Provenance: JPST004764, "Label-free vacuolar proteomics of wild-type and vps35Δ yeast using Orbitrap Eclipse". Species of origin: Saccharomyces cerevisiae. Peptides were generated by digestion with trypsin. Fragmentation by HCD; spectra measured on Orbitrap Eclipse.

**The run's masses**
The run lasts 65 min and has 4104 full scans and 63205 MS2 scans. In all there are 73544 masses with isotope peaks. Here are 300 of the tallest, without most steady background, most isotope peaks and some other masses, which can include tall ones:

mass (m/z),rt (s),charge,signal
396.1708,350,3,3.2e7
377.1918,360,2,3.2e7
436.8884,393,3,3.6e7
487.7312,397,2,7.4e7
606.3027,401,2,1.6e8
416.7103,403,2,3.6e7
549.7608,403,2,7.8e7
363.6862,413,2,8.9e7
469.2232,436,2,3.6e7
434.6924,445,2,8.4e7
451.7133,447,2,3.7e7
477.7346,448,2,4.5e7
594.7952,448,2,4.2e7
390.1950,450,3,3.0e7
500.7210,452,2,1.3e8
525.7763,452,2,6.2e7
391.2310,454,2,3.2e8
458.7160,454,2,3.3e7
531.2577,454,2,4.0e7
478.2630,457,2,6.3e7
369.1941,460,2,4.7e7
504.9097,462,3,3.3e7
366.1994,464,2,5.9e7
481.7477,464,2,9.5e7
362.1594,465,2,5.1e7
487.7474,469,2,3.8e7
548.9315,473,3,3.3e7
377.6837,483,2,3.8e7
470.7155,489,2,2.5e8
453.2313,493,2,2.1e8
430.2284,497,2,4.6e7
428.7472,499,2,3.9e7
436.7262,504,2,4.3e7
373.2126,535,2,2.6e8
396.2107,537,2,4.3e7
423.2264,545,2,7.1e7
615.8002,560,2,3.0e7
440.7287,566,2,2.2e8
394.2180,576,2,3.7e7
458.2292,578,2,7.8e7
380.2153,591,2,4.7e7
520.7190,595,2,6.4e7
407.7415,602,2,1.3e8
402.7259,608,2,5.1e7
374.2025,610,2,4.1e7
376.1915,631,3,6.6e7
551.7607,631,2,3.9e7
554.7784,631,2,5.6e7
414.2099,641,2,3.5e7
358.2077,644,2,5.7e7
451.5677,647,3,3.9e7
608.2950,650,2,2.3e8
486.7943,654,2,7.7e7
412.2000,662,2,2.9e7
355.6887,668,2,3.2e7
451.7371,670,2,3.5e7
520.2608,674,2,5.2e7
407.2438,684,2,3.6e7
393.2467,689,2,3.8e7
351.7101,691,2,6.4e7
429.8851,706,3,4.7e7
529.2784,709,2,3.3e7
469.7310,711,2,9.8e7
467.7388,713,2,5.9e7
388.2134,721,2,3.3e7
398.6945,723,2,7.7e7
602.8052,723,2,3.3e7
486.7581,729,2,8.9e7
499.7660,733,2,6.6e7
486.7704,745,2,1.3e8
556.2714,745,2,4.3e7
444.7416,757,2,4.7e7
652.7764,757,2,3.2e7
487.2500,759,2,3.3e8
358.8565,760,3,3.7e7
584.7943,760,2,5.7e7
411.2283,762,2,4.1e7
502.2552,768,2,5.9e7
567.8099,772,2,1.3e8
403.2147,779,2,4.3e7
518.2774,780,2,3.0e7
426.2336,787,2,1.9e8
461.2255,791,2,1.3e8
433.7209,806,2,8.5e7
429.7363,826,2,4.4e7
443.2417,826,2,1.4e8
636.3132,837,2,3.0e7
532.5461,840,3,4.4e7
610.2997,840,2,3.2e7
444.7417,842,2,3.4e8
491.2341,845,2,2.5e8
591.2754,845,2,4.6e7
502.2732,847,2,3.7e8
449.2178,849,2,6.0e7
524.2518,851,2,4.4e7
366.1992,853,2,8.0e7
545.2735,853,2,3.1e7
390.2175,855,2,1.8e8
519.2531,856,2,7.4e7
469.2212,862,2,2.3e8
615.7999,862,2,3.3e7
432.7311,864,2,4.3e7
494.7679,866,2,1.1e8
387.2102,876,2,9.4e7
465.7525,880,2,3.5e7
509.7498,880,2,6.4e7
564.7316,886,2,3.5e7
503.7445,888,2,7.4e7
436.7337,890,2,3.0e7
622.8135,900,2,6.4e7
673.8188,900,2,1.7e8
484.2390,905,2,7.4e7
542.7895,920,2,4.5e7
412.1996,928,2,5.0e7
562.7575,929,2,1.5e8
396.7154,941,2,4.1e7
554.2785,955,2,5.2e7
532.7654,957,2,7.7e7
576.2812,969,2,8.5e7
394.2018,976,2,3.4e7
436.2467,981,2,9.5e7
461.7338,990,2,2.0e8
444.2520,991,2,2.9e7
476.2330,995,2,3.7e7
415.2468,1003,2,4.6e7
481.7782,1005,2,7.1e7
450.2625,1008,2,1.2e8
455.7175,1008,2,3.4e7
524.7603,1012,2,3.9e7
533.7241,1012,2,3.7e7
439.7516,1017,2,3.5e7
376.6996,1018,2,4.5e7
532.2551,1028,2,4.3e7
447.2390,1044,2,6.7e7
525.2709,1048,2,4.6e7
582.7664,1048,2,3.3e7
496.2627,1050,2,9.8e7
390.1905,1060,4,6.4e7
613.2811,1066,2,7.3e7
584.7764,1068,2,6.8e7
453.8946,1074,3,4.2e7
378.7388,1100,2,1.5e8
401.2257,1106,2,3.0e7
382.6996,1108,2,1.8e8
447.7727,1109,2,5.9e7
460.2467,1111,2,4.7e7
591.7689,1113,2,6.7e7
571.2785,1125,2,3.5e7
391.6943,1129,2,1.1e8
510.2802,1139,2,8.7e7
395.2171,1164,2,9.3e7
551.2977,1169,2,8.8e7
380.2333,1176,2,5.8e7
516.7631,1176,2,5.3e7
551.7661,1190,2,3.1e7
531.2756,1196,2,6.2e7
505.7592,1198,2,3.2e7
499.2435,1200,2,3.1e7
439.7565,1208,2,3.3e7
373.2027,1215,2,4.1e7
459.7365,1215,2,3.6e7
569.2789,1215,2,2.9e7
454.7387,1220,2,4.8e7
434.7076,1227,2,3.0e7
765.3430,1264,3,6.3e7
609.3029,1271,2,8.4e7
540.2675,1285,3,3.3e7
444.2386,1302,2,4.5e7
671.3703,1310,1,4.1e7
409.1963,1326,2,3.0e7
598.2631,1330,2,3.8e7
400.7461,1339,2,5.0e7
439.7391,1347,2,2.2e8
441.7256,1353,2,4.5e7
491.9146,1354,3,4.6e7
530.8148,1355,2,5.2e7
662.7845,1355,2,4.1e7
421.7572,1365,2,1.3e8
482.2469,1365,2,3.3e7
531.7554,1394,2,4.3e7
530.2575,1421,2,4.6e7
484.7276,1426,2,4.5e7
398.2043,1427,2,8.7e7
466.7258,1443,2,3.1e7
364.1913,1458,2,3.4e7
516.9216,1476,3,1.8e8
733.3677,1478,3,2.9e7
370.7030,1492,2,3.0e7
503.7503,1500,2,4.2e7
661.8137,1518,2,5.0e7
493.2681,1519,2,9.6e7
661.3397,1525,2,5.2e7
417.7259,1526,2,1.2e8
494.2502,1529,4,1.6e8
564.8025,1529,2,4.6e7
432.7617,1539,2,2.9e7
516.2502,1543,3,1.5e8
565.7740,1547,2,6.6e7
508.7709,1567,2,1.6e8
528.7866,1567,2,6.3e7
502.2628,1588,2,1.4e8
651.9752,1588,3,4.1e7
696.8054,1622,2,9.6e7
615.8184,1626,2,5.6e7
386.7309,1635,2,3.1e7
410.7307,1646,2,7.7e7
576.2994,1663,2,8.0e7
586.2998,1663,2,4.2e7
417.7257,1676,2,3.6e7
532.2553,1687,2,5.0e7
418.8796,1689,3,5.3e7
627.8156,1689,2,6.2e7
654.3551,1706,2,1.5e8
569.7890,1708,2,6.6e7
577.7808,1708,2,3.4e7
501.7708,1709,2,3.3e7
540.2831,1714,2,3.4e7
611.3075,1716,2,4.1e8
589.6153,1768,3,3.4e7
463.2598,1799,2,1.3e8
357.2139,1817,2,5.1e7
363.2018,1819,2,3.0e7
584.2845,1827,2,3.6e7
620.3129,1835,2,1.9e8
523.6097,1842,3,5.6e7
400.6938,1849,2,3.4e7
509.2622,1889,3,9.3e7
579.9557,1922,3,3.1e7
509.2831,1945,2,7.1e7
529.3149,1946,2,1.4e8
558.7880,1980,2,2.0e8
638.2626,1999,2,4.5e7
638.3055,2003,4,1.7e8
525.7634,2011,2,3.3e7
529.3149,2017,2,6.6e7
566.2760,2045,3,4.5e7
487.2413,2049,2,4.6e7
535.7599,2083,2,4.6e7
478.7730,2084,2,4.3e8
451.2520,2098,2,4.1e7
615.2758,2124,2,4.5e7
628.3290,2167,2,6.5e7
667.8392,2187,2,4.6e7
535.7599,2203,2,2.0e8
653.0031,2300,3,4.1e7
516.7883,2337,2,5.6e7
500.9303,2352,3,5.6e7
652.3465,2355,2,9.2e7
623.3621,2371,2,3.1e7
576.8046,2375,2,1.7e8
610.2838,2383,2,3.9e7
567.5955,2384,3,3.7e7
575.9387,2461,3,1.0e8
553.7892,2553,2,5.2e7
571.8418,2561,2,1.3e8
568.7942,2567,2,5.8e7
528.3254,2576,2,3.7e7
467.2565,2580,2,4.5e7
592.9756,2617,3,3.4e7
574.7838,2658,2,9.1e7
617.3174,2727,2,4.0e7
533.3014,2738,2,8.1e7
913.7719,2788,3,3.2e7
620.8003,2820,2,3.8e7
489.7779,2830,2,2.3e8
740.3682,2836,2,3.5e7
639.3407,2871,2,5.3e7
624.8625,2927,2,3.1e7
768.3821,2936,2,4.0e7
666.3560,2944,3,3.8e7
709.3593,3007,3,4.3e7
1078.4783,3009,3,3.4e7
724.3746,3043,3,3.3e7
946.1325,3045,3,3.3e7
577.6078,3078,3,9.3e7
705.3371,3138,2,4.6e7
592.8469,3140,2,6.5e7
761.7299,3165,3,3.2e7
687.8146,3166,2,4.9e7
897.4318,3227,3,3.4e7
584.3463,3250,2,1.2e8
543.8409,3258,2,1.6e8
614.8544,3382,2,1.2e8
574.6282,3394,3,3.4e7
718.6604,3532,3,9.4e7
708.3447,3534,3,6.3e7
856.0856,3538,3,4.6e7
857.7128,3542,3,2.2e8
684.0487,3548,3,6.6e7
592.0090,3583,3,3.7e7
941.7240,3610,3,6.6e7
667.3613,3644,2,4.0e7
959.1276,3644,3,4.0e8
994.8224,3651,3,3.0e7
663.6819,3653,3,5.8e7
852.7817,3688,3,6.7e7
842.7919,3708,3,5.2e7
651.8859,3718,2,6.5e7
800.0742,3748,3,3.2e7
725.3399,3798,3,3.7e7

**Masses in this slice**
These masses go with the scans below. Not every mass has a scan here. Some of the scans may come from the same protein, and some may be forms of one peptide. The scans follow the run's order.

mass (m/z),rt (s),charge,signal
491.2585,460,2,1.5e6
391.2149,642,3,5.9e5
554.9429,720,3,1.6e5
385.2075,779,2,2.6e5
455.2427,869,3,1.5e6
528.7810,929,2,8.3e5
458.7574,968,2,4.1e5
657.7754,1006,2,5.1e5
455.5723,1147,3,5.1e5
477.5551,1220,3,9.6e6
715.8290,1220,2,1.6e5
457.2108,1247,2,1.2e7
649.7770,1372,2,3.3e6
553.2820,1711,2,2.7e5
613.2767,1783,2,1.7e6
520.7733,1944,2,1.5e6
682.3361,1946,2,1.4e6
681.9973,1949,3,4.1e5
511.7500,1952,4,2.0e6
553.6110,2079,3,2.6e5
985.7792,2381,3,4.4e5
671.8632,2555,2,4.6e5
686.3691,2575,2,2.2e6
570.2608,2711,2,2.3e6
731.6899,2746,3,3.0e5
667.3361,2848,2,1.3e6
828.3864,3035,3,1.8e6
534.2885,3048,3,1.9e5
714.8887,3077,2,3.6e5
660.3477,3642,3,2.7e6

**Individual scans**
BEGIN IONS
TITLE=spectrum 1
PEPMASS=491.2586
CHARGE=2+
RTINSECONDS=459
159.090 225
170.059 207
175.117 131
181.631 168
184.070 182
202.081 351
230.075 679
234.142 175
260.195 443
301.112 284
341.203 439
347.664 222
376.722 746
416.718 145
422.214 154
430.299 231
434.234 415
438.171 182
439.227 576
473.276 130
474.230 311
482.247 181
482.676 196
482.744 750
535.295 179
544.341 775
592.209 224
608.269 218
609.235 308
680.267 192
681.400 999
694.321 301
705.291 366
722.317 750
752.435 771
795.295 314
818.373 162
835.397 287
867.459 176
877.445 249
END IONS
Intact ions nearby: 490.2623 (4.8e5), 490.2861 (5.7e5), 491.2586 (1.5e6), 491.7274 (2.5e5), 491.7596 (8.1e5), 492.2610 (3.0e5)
Identified fragments: {"y2": 260.195, "y4": 430.299, "y5": 544.341, "y6": 681.400, "y6^2+": 341.203, "y7": 752.435, "y7^2+": 376.722, "y8": 867.459, "y8^2+": 434.234, "b2": 230.075, "b3": 301.112, "b4": 438.171, "b6": 609.235, "b7": 722.317, "b8": 835.397, "b6-NH3": 592.209, "b7-NH3": 705.291, "b8-NH3": 818.373, "a2": 202.081, "a7": 694.321, "precursor-H2O^2+": 482.247, "precursor-NH3^2+": 482.744, "int(HNGL)": 422.214}
Candidate sequences:
* NDAHNGLLK (prob. 0.99)
Protein: ATP synthase subunit 5, mitochondrial (ATP5, P09457)

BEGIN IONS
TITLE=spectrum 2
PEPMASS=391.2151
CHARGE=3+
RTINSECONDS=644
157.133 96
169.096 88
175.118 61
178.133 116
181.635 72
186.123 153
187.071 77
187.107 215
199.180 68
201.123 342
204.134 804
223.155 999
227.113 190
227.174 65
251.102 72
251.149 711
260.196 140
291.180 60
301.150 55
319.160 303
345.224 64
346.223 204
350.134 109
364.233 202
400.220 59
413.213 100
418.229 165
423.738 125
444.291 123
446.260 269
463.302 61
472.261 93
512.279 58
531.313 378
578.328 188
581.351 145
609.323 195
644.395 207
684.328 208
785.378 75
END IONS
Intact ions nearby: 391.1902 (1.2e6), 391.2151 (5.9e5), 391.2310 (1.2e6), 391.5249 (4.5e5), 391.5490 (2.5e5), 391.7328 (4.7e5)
Identified fragments: {"y1": 175.118, "y3": 345.224, "y4": 444.291, "y5": 581.351, "y5^2+": 291.180, "y8^2+": 423.738, "y9^2+": 472.261, "a2": 201.123}
Candidate sequences:
* DIPAGHHVAVR (prob. 0.90)
Protein: Plasma membrane-associated coenzyme Q6 reductase PGA3 (PGA3, Q12746)

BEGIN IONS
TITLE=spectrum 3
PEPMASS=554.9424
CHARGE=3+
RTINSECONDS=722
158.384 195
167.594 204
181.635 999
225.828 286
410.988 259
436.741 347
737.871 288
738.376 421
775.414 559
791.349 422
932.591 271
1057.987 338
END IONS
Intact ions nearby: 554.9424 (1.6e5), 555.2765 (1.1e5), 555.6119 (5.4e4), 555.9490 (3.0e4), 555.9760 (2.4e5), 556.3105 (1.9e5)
Identified fragments: {"y7": 775.414, "y8^2+": 436.741, "y13^2+": 737.871, "b7": 791.349, "y13^2+ isotope": 738.376}
Candidate sequences:
* TSTERDTPPSTTIEK (prob. 0.60)
Protein: Autophagy-related protein 27 (ATG27, P46989), if the peptide is right

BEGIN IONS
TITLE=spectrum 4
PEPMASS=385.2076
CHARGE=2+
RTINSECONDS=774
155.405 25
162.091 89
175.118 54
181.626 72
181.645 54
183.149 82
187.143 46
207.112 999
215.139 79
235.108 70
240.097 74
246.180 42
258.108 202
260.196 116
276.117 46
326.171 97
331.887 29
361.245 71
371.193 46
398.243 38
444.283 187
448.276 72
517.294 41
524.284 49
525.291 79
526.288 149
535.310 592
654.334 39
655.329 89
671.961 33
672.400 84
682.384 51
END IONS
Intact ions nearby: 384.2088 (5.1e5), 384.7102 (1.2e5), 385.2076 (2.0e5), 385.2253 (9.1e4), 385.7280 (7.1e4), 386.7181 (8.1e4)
Identified fragments: {"y2": 260.196, "y3": 361.245, "y4": 448.276, "y5": 535.310, "y6": 682.384, "b2": 235.108, "y5-H2O": 517.294, "a2": 207.112, "int(TL-CO)": 187.143, "int(TL)": 215.139, "int(SST-H2O)": 258.108, "int(SST)": 276.117}
Candidate sequences:
* SFSSTLK (prob. 0.99)
Protein: Nucleoporin NUP1 (NUP1, P20676)

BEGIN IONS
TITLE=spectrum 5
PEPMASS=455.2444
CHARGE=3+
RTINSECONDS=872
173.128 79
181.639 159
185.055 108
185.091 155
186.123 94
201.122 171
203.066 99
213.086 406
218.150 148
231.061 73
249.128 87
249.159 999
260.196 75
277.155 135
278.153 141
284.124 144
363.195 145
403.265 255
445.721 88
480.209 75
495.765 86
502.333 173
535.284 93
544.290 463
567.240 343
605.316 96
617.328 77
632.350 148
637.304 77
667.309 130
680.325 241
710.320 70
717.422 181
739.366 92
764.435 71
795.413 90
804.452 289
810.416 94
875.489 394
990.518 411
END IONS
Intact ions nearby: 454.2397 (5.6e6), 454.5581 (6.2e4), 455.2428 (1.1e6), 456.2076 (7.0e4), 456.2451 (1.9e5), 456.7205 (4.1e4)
Identified fragments: {"y2": 218.150, "y3": 403.265, "y4": 502.333, "y6": 717.422, "y7": 804.452, "y8": 875.489, "y9": 990.518, "y9^2+": 495.765, "y10^2+": 544.290, "y10^3+": 363.195, "b2": 277.155, "y2-NH3": 201.122, "y10-H2O^2+": 535.284, "a2": 249.159, "int(PD-CO)": 185.091, "int(PD)": 213.086, "int(PDA)": 284.124}
Candidate sequences:
* YLPDASSQVK[+57.0215]AK (prob. 0.90)
Protein: Non-selective voltage-gated ion channel 1 (POR1, P04840)

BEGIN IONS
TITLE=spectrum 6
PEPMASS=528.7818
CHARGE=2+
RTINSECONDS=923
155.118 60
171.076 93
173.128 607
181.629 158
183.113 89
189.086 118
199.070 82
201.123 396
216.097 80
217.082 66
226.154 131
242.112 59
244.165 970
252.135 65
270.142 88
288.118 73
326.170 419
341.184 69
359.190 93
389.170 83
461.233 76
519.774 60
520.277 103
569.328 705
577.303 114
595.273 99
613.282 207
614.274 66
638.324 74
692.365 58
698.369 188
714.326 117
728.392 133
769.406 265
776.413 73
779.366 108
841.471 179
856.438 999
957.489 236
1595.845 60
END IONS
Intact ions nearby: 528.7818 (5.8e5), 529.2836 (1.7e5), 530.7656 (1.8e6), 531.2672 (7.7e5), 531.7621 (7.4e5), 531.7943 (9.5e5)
Identified fragments: {"y2": 244.165, "y5": 569.328, "y7": 769.406, "y8": 856.438, "y9": 957.489, "b2": 201.123, "b4": 359.190, "b7": 698.369, "y2-H2O": 226.154, "b2-H2O": 183.113, "b3-H2O": 270.142, "b4-H2O": 341.184, "a2": 173.128, "precursor-H2O^2+": 519.774, "int(TS-H2O)": 171.076, "int(TS)": 189.086, "int(SAE)": 288.118, "int(PLD)": 326.170}
Candidate sequences:
* VTSAEPLDPK (prob. 0.99)
Protein: ATP synthase subunit 5, mitochondrial (ATP5, P09457)

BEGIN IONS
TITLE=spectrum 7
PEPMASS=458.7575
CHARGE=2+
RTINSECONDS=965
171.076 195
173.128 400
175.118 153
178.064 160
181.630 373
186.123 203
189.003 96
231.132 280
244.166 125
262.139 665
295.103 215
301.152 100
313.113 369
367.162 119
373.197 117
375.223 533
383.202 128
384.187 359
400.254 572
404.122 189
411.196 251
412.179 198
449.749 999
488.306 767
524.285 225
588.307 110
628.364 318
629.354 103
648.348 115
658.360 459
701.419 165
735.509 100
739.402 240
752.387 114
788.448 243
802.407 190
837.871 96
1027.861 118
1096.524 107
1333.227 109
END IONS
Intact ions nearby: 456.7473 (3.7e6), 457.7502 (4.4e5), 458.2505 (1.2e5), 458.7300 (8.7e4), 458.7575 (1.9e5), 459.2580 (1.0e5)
Identified fragments: {"y2": 262.139, "y3": 375.223, "y4": 488.306, "y6": 701.419, "y7": 788.448, "b3-NH3": 313.113, "b4-H2O": 411.196, "b4-NH3": 412.179, "b5-H2O": 524.285, "b7-H2O": 752.387, "precursor-H2O^2+": 449.749, "int(SNV)": 301.152}
Candidate sequences:
* QSNVLLDK (prob. 0.95)
Protein: Small ribosomal subunit protein mS29 (RSM23, Q01163)

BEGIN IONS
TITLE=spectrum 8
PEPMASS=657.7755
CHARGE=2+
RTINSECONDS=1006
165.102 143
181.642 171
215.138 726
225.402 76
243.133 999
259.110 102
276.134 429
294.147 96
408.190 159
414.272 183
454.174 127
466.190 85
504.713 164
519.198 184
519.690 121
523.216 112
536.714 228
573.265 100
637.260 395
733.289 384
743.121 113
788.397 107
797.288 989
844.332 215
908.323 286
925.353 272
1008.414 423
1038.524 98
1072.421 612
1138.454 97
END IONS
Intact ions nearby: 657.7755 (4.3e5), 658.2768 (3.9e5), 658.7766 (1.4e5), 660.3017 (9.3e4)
Identified fragments: {"y2": 294.147, "y3": 408.190, "y4": 523.216, "y5": 637.260, "y6": 797.288, "y7": 925.353, "y8": 1072.421, "y8^2+": 536.714, "b2": 243.133, "y5-CH4SO": 573.265, "y6-CH4SO": 733.289, "y7-NH3": 908.323, "y7-H2O^2+": 454.174, "y8-CH4SO": 1008.414, "y8-CH4SO^2+": 504.713, "a2": 215.138, "int(FQ)": 276.134}
Candidate sequences:
* LEFQC[+57.0215]NDNM[+15.9949]K (prob. 0.99)
Protein: Autophagy-related protein 27 (ATG27, P46989)

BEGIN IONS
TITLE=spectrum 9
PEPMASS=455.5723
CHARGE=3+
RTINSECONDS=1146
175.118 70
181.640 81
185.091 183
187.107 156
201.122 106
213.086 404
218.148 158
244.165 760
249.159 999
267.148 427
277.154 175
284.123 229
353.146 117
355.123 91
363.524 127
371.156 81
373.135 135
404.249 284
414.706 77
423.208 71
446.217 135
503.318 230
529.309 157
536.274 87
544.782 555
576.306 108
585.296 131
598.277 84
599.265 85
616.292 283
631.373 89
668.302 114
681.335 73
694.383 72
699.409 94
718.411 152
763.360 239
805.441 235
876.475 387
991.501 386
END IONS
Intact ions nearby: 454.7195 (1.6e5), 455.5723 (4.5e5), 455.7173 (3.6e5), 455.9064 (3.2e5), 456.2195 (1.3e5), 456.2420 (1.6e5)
Compared with scan 5, this peptide measures about 0.98 Da heavier. Recurring here: that scan's b2 and y2. Shifted by that mass: scan 5's y3 to 404.249, y4 to 503.318, y6 to 718.411, y7 to 805.441, y8 to 876.475.
Identified fragments: {"y2": 218.148, "y3": 404.249, "y4": 503.318, "y5": 631.373, "y6": 718.411, "y7": 805.441, "y8": 876.475, "y9": 991.501, "y10^2+": 544.782, "y10^3+": 363.524, "b2": 277.154, "y2-NH3": 201.122, "y10-NH3^2+": 536.274, "a2": 249.159, "int(PD-CO)": 185.091, "int(PD)": 213.086, "int(PDA)": 284.123, "int(PDAS)": 371.156}
Candidate sequences:
* YLPDASSQVK[+58.0055]AK (prob. 0.75)
Protein: Non-selective voltage-gated ion channel 1 (POR1, P04840), if the peptide is right

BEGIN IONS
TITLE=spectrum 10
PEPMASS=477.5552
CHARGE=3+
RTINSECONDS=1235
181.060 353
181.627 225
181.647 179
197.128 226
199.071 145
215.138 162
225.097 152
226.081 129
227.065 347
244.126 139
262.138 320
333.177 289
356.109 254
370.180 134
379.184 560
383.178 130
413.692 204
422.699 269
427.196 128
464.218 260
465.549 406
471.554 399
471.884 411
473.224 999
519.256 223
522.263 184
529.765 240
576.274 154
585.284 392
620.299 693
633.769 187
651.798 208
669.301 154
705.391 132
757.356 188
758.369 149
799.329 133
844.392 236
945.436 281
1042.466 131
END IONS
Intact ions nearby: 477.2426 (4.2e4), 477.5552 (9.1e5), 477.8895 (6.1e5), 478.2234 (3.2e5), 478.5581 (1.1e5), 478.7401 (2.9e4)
Identified fragments: {"y2": 262.138, "y3": 333.177, "y4": 519.256, "y5": 620.299, "y6": 757.356, "y6^2+": 379.184, "y7": 844.392, "y7^2+": 422.699, "y8": 945.436, "y8^2+": 473.224, "y9^2+": 529.765, "y11^2+": 651.798, "y2-H2O": 244.126, "y6-H2O^2+": 370.180, "y7-H2O^2+": 413.692, "y8-H2O^2+": 464.218, "y10-H2O^2+": 585.284, "b2-H2O": 226.081, "b2-NH3": 227.065, "b3-NH3": 356.109, "b11-H2O^2+": 633.769, "precursor-H2O^3+": 471.554, "precursor-NH3^3+": 471.884, "int(LT-H2O)": 197.128, "int(LT)": 215.138, "int(SH)": 225.097}
Candidate sequences:
* QDELTSHTWADK (prob. 0.99)
Protein: Autophagy-related protein 27 (ATG27, P46989)

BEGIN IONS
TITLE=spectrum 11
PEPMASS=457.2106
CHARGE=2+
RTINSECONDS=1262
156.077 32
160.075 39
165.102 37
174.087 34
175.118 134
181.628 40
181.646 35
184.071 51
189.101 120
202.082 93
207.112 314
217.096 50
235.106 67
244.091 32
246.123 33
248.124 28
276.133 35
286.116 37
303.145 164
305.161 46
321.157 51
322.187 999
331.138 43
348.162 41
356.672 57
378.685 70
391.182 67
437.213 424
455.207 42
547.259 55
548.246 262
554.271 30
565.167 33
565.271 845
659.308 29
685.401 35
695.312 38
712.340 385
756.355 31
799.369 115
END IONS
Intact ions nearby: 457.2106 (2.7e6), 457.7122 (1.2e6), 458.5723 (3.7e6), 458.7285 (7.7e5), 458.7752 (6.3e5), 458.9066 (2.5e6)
Identified fragments: {"y1": 175.118, "y2": 322.187, "y3": 437.213, "y4": 565.271, "y5": 712.340, "y5^2+": 356.672, "y6": 799.369, "b3": 202.082, "y2-NH3": 305.161, "y4-H2O": 547.259, "y4-NH3": 548.246, "y5-NH3": 695.312, "y5-NH3^2+": 348.162, "y6-H2O^2+": 391.182, "b3-H2O": 184.071, "b4-H2O": 331.138, "a3": 174.087, "int(SF-CO)": 207.112, "int(SF-H2O)": 217.096, "int(SF)": 235.106, "int(QD)": 244.091, "int(FQ)": 276.133}
Candidate sequences:
* GGSFQDFR (prob. 0.99)
Protein: Autophagy-related protein 27 (ATG27, P46989)

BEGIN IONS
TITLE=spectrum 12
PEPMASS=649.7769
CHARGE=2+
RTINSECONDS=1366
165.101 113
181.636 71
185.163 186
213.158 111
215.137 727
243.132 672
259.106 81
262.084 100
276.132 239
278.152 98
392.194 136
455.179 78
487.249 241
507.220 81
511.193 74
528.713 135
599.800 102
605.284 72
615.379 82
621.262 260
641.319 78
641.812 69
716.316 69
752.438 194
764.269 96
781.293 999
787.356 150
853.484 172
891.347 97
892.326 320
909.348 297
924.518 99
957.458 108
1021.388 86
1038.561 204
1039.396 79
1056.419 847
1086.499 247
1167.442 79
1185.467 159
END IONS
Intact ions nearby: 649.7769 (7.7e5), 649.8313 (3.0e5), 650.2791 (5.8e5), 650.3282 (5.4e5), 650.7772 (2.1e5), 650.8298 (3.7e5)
Relative to scan 8, this peptide measures about 16.00 Da lighter. Recurring here: that scan's b2. Shifted by that mass: that scan's y2 to 278.152, y3 to 392.194, y4 to 507.220, y5 to 621.262, y6 to 781.293.
Identified fragments: {"y2": 278.152, "y3": 392.194, "y4": 507.220, "y5": 621.262, "y6": 781.293, "y7": 909.348, "y7^2+": 455.179, "y8": 1056.419, "y8^2+": 528.713, "y9": 1185.467, "b2": 243.132, "y6-NH3": 764.269, "y7-H2O": 891.347, "y7-NH3": 892.326, "y8-NH3": 1039.396, "y9-H2O": 1167.442, "a2": 215.137, "int(FQ)": 276.132}
Candidate sequences:
* LEFQC[+57.0215]NDNMK (prob. 0.99)
Protein: Autophagy-related protein 27 (ATG27, P46989)

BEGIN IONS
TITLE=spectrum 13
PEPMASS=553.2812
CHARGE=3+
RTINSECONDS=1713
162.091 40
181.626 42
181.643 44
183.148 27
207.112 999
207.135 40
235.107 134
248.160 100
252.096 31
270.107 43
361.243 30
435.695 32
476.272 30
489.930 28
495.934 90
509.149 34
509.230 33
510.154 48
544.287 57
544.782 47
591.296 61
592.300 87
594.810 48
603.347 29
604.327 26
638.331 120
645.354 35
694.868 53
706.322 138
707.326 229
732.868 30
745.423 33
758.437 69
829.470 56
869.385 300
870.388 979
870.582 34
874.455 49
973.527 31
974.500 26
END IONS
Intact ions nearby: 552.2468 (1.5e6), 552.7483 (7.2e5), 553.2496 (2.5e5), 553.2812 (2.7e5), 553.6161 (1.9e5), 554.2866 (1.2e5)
Identified fragments: {"y7": 874.455, "y8": 973.527, "y9^2+": 544.287, "y10^2+": 594.810, "y11^2+": 638.331, "y12^2+": 694.868, "y13^3+": 495.934, "b3": 270.107, "b3-H2O": 252.096}
Candidate sequences:
* DGPLSTNVEAK[+57.0215]LNDK (prob. 0.35)
Protein: Non-selective voltage-gated ion channel 1 (POR1, P04840), if the peptide is right

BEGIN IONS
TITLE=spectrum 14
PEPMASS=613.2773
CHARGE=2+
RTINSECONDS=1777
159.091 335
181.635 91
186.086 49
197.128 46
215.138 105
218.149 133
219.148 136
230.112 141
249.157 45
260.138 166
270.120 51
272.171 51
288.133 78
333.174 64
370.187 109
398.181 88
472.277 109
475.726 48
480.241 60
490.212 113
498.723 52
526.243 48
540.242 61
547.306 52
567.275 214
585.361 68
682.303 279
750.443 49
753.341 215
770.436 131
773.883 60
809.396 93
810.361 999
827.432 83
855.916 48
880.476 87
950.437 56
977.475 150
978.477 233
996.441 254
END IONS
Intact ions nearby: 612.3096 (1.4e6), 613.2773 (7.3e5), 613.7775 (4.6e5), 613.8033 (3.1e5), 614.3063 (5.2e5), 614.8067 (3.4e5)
Identified fragments: {"y2": 218.149, "y3": 333.174, "y4": 480.241, "y5": 567.275, "y6": 682.303, "y7": 753.341, "y8": 810.361, "y9": 996.441, "y9^2+": 498.723, "b3": 230.112, "y9-NH3^2+": 490.212, "y10-H2O^2+": 540.242, "b4-H2O": 398.181, "b6-H2O": 526.243, "int(TW-CO)": 260.138, "int(TW-H2O)": 270.120, "int(TW)": 288.133, "imm(W)": 159.091}
Candidate sequences:
* GATWGAN[+0.9840]SFDAK (prob. 0.99)
Protein: Autophagy-related protein 27 (ATG27, P46989)

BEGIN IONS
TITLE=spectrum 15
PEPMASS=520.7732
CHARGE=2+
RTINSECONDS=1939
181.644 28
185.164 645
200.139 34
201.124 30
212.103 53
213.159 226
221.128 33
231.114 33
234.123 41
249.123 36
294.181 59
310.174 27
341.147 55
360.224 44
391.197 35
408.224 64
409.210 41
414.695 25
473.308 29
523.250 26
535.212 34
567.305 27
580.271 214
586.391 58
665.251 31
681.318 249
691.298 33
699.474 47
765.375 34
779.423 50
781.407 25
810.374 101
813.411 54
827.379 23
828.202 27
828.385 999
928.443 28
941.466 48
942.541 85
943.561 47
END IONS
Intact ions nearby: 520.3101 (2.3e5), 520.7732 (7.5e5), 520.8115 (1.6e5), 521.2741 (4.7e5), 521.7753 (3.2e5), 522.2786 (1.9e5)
Identified fragments: {"y2": 294.181, "y3": 408.224, "y4": 523.250, "y5": 580.271, "y6": 681.318, "y7": 828.385, "y7^2+": 414.695, "y8": 941.466, "b2": 213.159, "b3": 360.224, "y3-NH3": 391.197, "y7-H2O": 810.374, "a2": 185.164, "int(FT-CO)": 221.128, "int(FT-H2O)": 231.114, "int(FT)": 249.123}
Candidate sequences:
* VIFTGDNFK (prob. 0.99)
Protein: Pheromone alpha factor receptor (STE2, D6VTK4)

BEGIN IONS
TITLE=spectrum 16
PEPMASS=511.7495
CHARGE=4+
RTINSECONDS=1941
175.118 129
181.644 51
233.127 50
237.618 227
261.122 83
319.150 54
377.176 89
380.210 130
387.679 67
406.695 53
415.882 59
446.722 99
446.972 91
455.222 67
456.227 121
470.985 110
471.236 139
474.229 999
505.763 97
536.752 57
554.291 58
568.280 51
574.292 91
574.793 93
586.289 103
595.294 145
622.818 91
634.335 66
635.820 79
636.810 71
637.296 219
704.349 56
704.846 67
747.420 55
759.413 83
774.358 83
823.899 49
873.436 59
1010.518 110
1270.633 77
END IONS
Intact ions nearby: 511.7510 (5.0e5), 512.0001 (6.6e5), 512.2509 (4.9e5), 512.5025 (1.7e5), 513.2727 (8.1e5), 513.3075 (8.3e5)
Identified fragments: {"y1": 175.118, "y3": 377.176, "y4": 474.229, "y4^2+": 237.618, "y5": 637.296, "y5^2+": 319.150, "y6": 774.358, "y6^2+": 387.679, "y9^2+": 568.280, "y10^2+": 636.810, "y13^2+": 823.899, "y14^3+": 595.294, "y14^4+": 446.722, "y15^4+": 470.985, "b2": 261.122, "b7^2+": 455.222, "b8^2+": 536.752, "b9^2+": 586.289, "b10": 1270.633, "b10^2+": 635.820, "b11^2+": 704.349, "y4-H2O": 456.227, "a2": 233.127, "y14^4+ isotope": 446.972, "y15^4+ isotope": 471.236, "b11^2+ isotope": 704.846}
Candidate sequences:
* YPHFQVHYVVHYPSDR (prob. 0.99)
Protein: Plasma membrane-associated coenzyme Q6 reductase PGA3 (PGA3, Q12746)

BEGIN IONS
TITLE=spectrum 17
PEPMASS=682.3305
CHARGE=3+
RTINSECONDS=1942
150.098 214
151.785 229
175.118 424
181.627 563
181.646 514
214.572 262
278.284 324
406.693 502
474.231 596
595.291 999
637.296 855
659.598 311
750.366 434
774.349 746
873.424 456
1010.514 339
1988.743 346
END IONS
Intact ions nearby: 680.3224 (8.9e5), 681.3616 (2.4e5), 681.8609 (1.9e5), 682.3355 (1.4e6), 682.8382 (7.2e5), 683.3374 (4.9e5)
Identified fragments: {"y1": 175.118, "y4": 474.231, "y5": 637.296, "y6": 774.349, "y7": 873.424, "y12^2+": 750.366, "y14^3+": 595.291}
Candidate sequences:
* YPHFQVHYVVHYPSDR picked at isotope +1 (prob. 0.90)
Protein: Plasma membrane-associated coenzyme Q6 reductase PGA3 (PGA3, Q12746)

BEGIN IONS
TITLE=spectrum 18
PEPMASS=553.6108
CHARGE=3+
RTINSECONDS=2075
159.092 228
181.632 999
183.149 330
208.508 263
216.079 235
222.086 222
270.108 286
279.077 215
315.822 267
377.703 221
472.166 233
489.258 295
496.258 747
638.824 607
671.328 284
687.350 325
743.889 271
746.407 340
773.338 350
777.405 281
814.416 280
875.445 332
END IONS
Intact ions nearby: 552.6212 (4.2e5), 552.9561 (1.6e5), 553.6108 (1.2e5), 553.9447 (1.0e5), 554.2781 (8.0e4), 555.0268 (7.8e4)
Identified fragments: {"y4": 489.258, "y6": 746.407, "y7": 875.445, "y11^2+": 638.824, "y13^2+": 743.889, "y13^3+": 496.258, "b3": 270.108}
Candidate sequences:
* DGPLSTNVEAK[+58.0055]LNDK (prob. 0.35)
Protein: Non-selective voltage-gated ion channel 1 (POR1, P04840), if the peptide is right

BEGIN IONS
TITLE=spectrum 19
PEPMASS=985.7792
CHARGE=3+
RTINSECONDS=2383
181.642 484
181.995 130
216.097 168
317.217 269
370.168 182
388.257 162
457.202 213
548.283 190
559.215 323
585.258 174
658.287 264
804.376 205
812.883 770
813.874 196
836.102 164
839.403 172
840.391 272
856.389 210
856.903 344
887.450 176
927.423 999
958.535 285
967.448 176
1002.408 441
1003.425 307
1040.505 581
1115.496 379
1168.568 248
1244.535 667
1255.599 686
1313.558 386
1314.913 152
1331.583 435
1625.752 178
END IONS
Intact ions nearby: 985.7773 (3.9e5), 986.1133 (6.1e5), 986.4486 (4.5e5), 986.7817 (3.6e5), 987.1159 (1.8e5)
Identified fragments: {"y3": 317.217, "y4": 388.257, "y5": 548.283, "y7": 840.391, "y8": 927.423, "y9": 1040.505, "y10": 1168.568, "y11": 1255.599, "y15^2+": 812.883, "y16^2+": 856.389, "b4": 559.215, "b5": 658.287, "b8": 1002.408, "b9": 1115.496, "b10": 1244.535, "b11": 1331.583, "y15-NH3^2+": 804.376, "b11-H2O": 1313.558, "int(SQ)": 216.097, "int(PGSQ)": 370.168, "int(PGSQS)": 457.202, "int(PGSQSQ)": 585.258}
Candidate sequences:
* YEHEVSQELESPGSQSQLSEYC[+57.0215]AGLK (prob. 0.99)
Protein: Chromatin modification-related protein EAF3 (EAF3, Q12432)

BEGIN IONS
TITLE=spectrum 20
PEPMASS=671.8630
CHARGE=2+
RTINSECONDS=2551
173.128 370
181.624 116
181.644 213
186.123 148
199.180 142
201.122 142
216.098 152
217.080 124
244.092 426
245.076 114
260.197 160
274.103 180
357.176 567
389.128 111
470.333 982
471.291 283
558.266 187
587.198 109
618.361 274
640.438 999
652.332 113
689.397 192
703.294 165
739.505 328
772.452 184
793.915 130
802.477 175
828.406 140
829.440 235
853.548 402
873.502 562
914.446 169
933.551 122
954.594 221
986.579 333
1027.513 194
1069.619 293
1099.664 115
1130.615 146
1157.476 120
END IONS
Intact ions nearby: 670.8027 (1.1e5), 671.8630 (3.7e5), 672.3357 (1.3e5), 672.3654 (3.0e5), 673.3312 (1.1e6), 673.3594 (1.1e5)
Identified fragments: {"y2": 260.197, "y4": 470.333, "y6": 640.438, "y7": 739.505, "y8": 853.548, "y9": 954.594, "y10": 1069.619, "b3": 274.103, "b4": 389.128, "b7": 703.294, "b6-NH3": 587.198}
Candidate sequences:
* SGEDTNVGLPILK (prob. 0.99)
Protein: Nucleoporin NUP1 (NUP1, P20676)

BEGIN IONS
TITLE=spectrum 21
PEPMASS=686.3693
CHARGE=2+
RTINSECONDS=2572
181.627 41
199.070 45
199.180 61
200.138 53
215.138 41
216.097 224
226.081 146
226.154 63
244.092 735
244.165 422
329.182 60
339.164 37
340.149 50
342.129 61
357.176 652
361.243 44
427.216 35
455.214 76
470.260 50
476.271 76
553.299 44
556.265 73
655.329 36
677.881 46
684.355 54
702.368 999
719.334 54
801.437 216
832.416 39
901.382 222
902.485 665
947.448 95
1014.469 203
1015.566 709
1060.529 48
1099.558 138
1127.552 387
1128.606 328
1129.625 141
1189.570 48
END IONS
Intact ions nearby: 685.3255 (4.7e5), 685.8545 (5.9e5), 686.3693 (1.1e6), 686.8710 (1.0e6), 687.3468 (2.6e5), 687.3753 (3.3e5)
Identified fragments: {"y3": 361.243, "y4": 476.271, "y6": 702.368, "y7": 801.437, "y8": 902.485, "y9": 1015.566, "b2": 244.092, "b3": 357.176, "b4": 470.260, "y6-H2O": 684.355, "b2-H2O": 226.081, "b3-H2O": 339.164, "b3-NH3": 340.149, "b5-H2O": 553.299, "a2": 216.097, "a3": 329.182, "int(IT)": 215.138, "int(PED)": 342.129, "int(TVPE)": 427.216, "int(PEDL)": 455.214}
Candidate sequences:
* NEIITVPEDLTK (prob. 0.99)
Protein: Plasma membrane-associated coenzyme Q6 reductase PGA3 (PGA3, Q12746)

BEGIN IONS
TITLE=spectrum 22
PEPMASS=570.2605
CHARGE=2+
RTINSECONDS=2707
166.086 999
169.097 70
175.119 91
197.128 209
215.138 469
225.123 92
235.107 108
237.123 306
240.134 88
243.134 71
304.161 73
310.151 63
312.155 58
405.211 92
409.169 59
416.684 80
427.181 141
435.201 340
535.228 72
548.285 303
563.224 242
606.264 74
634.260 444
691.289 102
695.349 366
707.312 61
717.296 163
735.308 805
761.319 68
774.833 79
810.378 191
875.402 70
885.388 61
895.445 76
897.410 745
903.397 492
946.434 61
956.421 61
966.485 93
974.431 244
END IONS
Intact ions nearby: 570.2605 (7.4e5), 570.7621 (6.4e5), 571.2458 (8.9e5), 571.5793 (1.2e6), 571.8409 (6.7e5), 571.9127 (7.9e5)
Identified fragments: {"y1": 166.086, "y2": 237.123, "y4": 405.211, "b4": 563.224, "b5": 634.260, "b6": 735.308, "b7^2+": 416.684, "b8": 903.397, "b9": 974.431, "b6-H2O": 717.296, "b8-H2O": 885.388, "b9-H2O": 956.421, "a2": 235.107, "a4": 535.228, "a5": 606.264, "a6": 707.312, "a8": 875.402, "a9": 946.434, "int(PA)": 169.097, "int(PAA)": 240.134, "int(HAT)": 310.151}
Candidate sequences:
* DFYHATPAAF (prob. 0.99)
Protein: Non-selective voltage-gated ion channel 1 (POR1, P04840)

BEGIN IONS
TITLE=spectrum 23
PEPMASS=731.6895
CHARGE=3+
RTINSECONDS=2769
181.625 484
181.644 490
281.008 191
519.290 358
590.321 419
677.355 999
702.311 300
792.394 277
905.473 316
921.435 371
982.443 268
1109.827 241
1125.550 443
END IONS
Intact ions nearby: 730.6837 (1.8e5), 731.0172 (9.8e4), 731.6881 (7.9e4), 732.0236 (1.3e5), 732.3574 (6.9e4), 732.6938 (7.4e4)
Identified fragments: {"y5": 519.290, "y6": 590.321, "y7": 677.355, "y9": 905.473, "y11": 1125.550, "b9": 792.394, "b10": 921.435, "b14^2+": 702.311}
Candidate sequences:
* AHEGIVGGAEFGYDISAGSISR (prob. 0.90)
Protein: Non-selective voltage-gated ion channel 1 (POR1, P04840)

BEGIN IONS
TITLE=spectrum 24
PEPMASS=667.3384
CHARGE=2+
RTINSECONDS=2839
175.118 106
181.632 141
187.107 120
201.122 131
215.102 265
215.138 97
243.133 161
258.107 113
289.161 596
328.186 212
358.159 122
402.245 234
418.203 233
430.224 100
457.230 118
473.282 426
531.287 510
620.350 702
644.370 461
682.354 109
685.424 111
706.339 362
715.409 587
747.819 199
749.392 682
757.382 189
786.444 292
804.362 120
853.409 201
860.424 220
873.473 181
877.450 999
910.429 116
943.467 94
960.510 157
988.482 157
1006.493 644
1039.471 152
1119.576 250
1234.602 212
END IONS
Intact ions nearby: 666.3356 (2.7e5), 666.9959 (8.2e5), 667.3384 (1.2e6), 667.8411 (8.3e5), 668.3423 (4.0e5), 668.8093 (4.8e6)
Identified fragments: {"y1": 175.118, "y3": 289.161, "y4": 402.245, "y5": 473.282, "y6": 620.350, "y7": 749.392, "y8": 877.450, "y9": 1006.493, "y10": 1119.576, "y11": 1234.602, "b2": 215.102, "b3": 328.186, "b4": 457.230, "y8-NH3": 860.424, "y8-H2O^2+": 430.224, "y9-H2O": 988.482, "a2": 187.107, "int(LE-CO)": 215.138, "int(LE)": 243.133, "int(EQ)": 258.107, "int(DLE)": 358.159}
Candidate sequences:
* VDLEQEFALGGR (prob. 0.99)
Protein: Chromatin modification-related protein EAF3 (EAF3, Q12432)
Another precursor seems to contribute: KSEDFVFGESSAALLENR, charge 3, m/z 666.99; its peaks: y3 418.203, y4 531.287, y5 644.370, b6 706.339, y6 715.409, y7 786.444, b7 853.409, y8 873.473, b8 910.429, y9 960.510, b9 1039.471

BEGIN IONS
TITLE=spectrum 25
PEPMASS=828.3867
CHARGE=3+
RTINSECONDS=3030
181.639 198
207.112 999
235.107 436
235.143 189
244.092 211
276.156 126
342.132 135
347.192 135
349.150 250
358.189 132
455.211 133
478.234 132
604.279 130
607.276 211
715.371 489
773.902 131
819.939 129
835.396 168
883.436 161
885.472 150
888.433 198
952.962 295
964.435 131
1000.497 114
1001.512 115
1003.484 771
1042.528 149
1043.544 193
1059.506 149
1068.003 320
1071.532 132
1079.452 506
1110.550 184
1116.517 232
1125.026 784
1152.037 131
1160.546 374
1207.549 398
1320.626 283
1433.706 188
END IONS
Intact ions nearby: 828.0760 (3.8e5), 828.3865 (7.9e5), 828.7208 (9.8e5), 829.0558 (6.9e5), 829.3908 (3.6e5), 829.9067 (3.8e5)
Identified fragments: {"y2": 276.156, "y3": 347.192, "y4": 478.234, "y5": 607.276, "y7": 835.396, "y8": 964.435, "y9": 1079.452, "y10": 1207.549, "y10^2+": 604.279, "y11": 1320.626, "y12": 1433.706, "y13^2+": 773.902, "y15^2+": 888.433, "y16^2+": 952.962, "y18^2+": 1068.003, "y19^2+": 1125.026, "y20^2+": 1160.546, "b2": 235.107, "b3": 349.150, "y18-NH3^2+": 1059.506, "y19-NH3^2+": 1116.517, "y20-NH3^2+": 1152.037, "a2": 207.112, "int(NE)": 244.092}
Candidate sequences:
* YANETENDILLKDELDEMAEK (prob. 0.99)
Protein: Plasma membrane-associated coenzyme Q6 reductase PGA3 (PGA3, Q12746)

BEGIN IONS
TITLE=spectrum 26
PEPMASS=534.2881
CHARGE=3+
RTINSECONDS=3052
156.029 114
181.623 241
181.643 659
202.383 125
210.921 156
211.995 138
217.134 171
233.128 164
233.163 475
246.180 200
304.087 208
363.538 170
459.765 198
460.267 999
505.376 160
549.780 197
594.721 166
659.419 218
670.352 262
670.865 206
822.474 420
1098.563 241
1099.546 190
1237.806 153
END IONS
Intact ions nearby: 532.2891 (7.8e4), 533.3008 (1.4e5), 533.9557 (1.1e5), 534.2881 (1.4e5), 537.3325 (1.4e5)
Identified fragments: no ion series assigned
Candidate sequences: unknown

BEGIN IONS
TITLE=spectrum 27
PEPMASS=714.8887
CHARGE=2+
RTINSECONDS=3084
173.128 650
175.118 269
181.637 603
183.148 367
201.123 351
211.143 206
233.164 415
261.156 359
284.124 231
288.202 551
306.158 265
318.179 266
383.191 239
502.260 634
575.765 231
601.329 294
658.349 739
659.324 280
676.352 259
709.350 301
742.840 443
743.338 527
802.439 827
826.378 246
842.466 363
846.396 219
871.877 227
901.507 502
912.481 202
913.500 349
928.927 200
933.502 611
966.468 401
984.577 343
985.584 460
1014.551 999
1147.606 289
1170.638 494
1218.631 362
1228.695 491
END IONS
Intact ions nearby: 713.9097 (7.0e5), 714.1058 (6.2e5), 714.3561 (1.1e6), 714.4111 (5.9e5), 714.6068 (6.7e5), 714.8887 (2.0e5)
Identified fragments: {"y2": 261.156, "y8": 933.502, "y10": 1147.606, "y11": 1218.631, "y12^2+": 658.349, "b2": 211.143, "y9-H2O": 1014.551, "a2": 183.148, "int(PAD)": 284.124, "int(PADV)": 383.191}
Candidate sequences:
* LPADVTVEMVLNK (prob. 0.90)
Protein: Chromatin modification-related protein EAF3 (EAF3, Q12432)

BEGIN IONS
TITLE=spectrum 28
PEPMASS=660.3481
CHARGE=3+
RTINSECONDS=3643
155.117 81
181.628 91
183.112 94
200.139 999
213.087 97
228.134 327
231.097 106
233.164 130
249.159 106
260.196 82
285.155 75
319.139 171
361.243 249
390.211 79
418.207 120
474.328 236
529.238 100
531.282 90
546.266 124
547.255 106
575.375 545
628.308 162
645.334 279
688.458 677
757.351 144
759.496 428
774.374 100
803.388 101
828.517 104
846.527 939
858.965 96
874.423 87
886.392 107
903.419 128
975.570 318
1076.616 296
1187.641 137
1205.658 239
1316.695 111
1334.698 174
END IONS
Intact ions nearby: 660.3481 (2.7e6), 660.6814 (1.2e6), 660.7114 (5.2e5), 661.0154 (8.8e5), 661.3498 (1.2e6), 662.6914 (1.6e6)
Identified fragments: {"y2": 260.196, "y3": 361.243, "y4": 474.328, "y5": 575.375, "y6": 688.458, "y7": 759.496, "y8": 846.527, "y9": 975.570, "y10": 1076.616, "y11": 1205.658, "y12": 1334.698, "b2": 228.134, "b3": 285.155, "b5": 546.266, "b6": 645.334, "b7": 774.374, "b8": 903.419, "y8-H2O": 828.517, "y11-H2O": 1187.641, "y12-H2O": 1316.695, "b5-NH3": 529.238, "b6-NH3": 628.308, "b7-NH3": 757.351, "b8-NH3": 886.392, "a2": 200.139, "int(ET-H2O)": 213.087, "int(ET)": 231.097, "int(GFN)": 319.139, "int(GFNV)": 418.207}
Candidate sequences:
* NIGFNVEETESALTLTLK (prob. 0.99)
Protein: Autophagy-related protein 27 (ATG27, P46989)

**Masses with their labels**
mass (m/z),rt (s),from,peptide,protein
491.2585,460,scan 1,NDAHNGLLK,ATP5
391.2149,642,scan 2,DIPAGHHVAVR,PGA3
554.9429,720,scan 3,TSTERDTPPSTTIEK (uncertain),"ATG27, if the peptide is right"
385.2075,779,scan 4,SFSSTLK,NUP1
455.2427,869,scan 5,YLPDASSQVK[+57.0215]AK,POR1
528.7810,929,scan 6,VTSAEPLDPK,ATP5
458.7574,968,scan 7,QSNVLLDK,RSM23
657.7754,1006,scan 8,LEFQC[+57.0215]NDNM[+15.9949]K,ATG27
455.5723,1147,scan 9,YLPDASSQVK[+58.0055]AK (uncertain),"POR1, if the peptide is right"
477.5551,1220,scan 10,QDELTSHTWADK,ATG27
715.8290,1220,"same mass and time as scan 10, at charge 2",QDELTSHTWADK,ATG27
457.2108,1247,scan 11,GGSFQDFR,ATG27
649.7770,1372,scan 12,LEFQC[+57.0215]NDNMK,ATG27
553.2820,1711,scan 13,DGPLSTNVEAK[+57.0215]LNDK (only a guess),"POR1, if the peptide is right"
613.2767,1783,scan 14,GATWGAN[+0.9840]SFDAK,ATG27
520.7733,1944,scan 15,VIFTGDNFK,STE2
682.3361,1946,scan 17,YPHFQVHYVVHYPSDR picked at isotope +1,PGA3
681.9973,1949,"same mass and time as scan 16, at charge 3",YPHFQVHYVVHYPSDR,PGA3
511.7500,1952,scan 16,YPHFQVHYVVHYPSDR,PGA3
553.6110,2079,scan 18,DGPLSTNVEAK[+58.0055]LNDK (only a guess),"POR1, if the peptide is right"
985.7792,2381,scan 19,YEHEVSQELESPGSQSQLSEYC[+57.0215]AGLK,EAF3
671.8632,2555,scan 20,SGEDTNVGLPILK,NUP1
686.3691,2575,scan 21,NEIITVPEDLTK,PGA3
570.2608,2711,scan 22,DFYHATPAAF,POR1
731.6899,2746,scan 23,AHEGIVGGAEFGYDISAGSISR,POR1
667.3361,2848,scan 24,VDLEQEFALGGR,EAF3
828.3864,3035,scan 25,YANETENDILLKDELDEMAEK,PGA3
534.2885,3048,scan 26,unlabelled,-
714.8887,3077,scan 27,LPADVTVEMVLNK,EAF3
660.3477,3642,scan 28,NIGFNVEETESALTLTLK,ATG27

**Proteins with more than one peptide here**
- Scans 1 and 6: 2 peptides of ATP synthase subunit 5, mitochondrial (ATP5, P09457). These scans cover residues 129-137 and 140-149 of its 212 residues.
- Scans 2, 16, 17, 21 and 25: 4 peptides of Plasma membrane-associated coenzyme Q6 reductase PGA3 (PGA3, Q12746). These scans cover residues 102-112, 197-208 and 213-249 of its 312 residues.
- Scans 4 and 20: 2 peptides of Nucleoporin NUP1 (NUP1, P20676). These scans cover residues 18-24 and 176-188 of its 1076 residues.
- Scans 5, 22 and 23: 3 peptides of Non-selective voltage-gated ion channel 1 (POR1, P04840). These scans cover residues 20-29, 143-164 and 225-236 of its 283 residues. Scans 9, 13 and 18 may belong here too.
- Scans 8, 10, 11, 12, 14 and 28: 5 peptides of Autophagy-related protein 27 (ATG27, P46989). These scans cover residues 101-152 and 225-232 of its 271 residues. Scan 3 may belong here too.
- Scans 19, 24 and 27: 3 peptides of Chromatin modification-related protein EAF3 (EAF3, Q12432). These scans cover residues 2-13 and 248-286 of its 401 residues.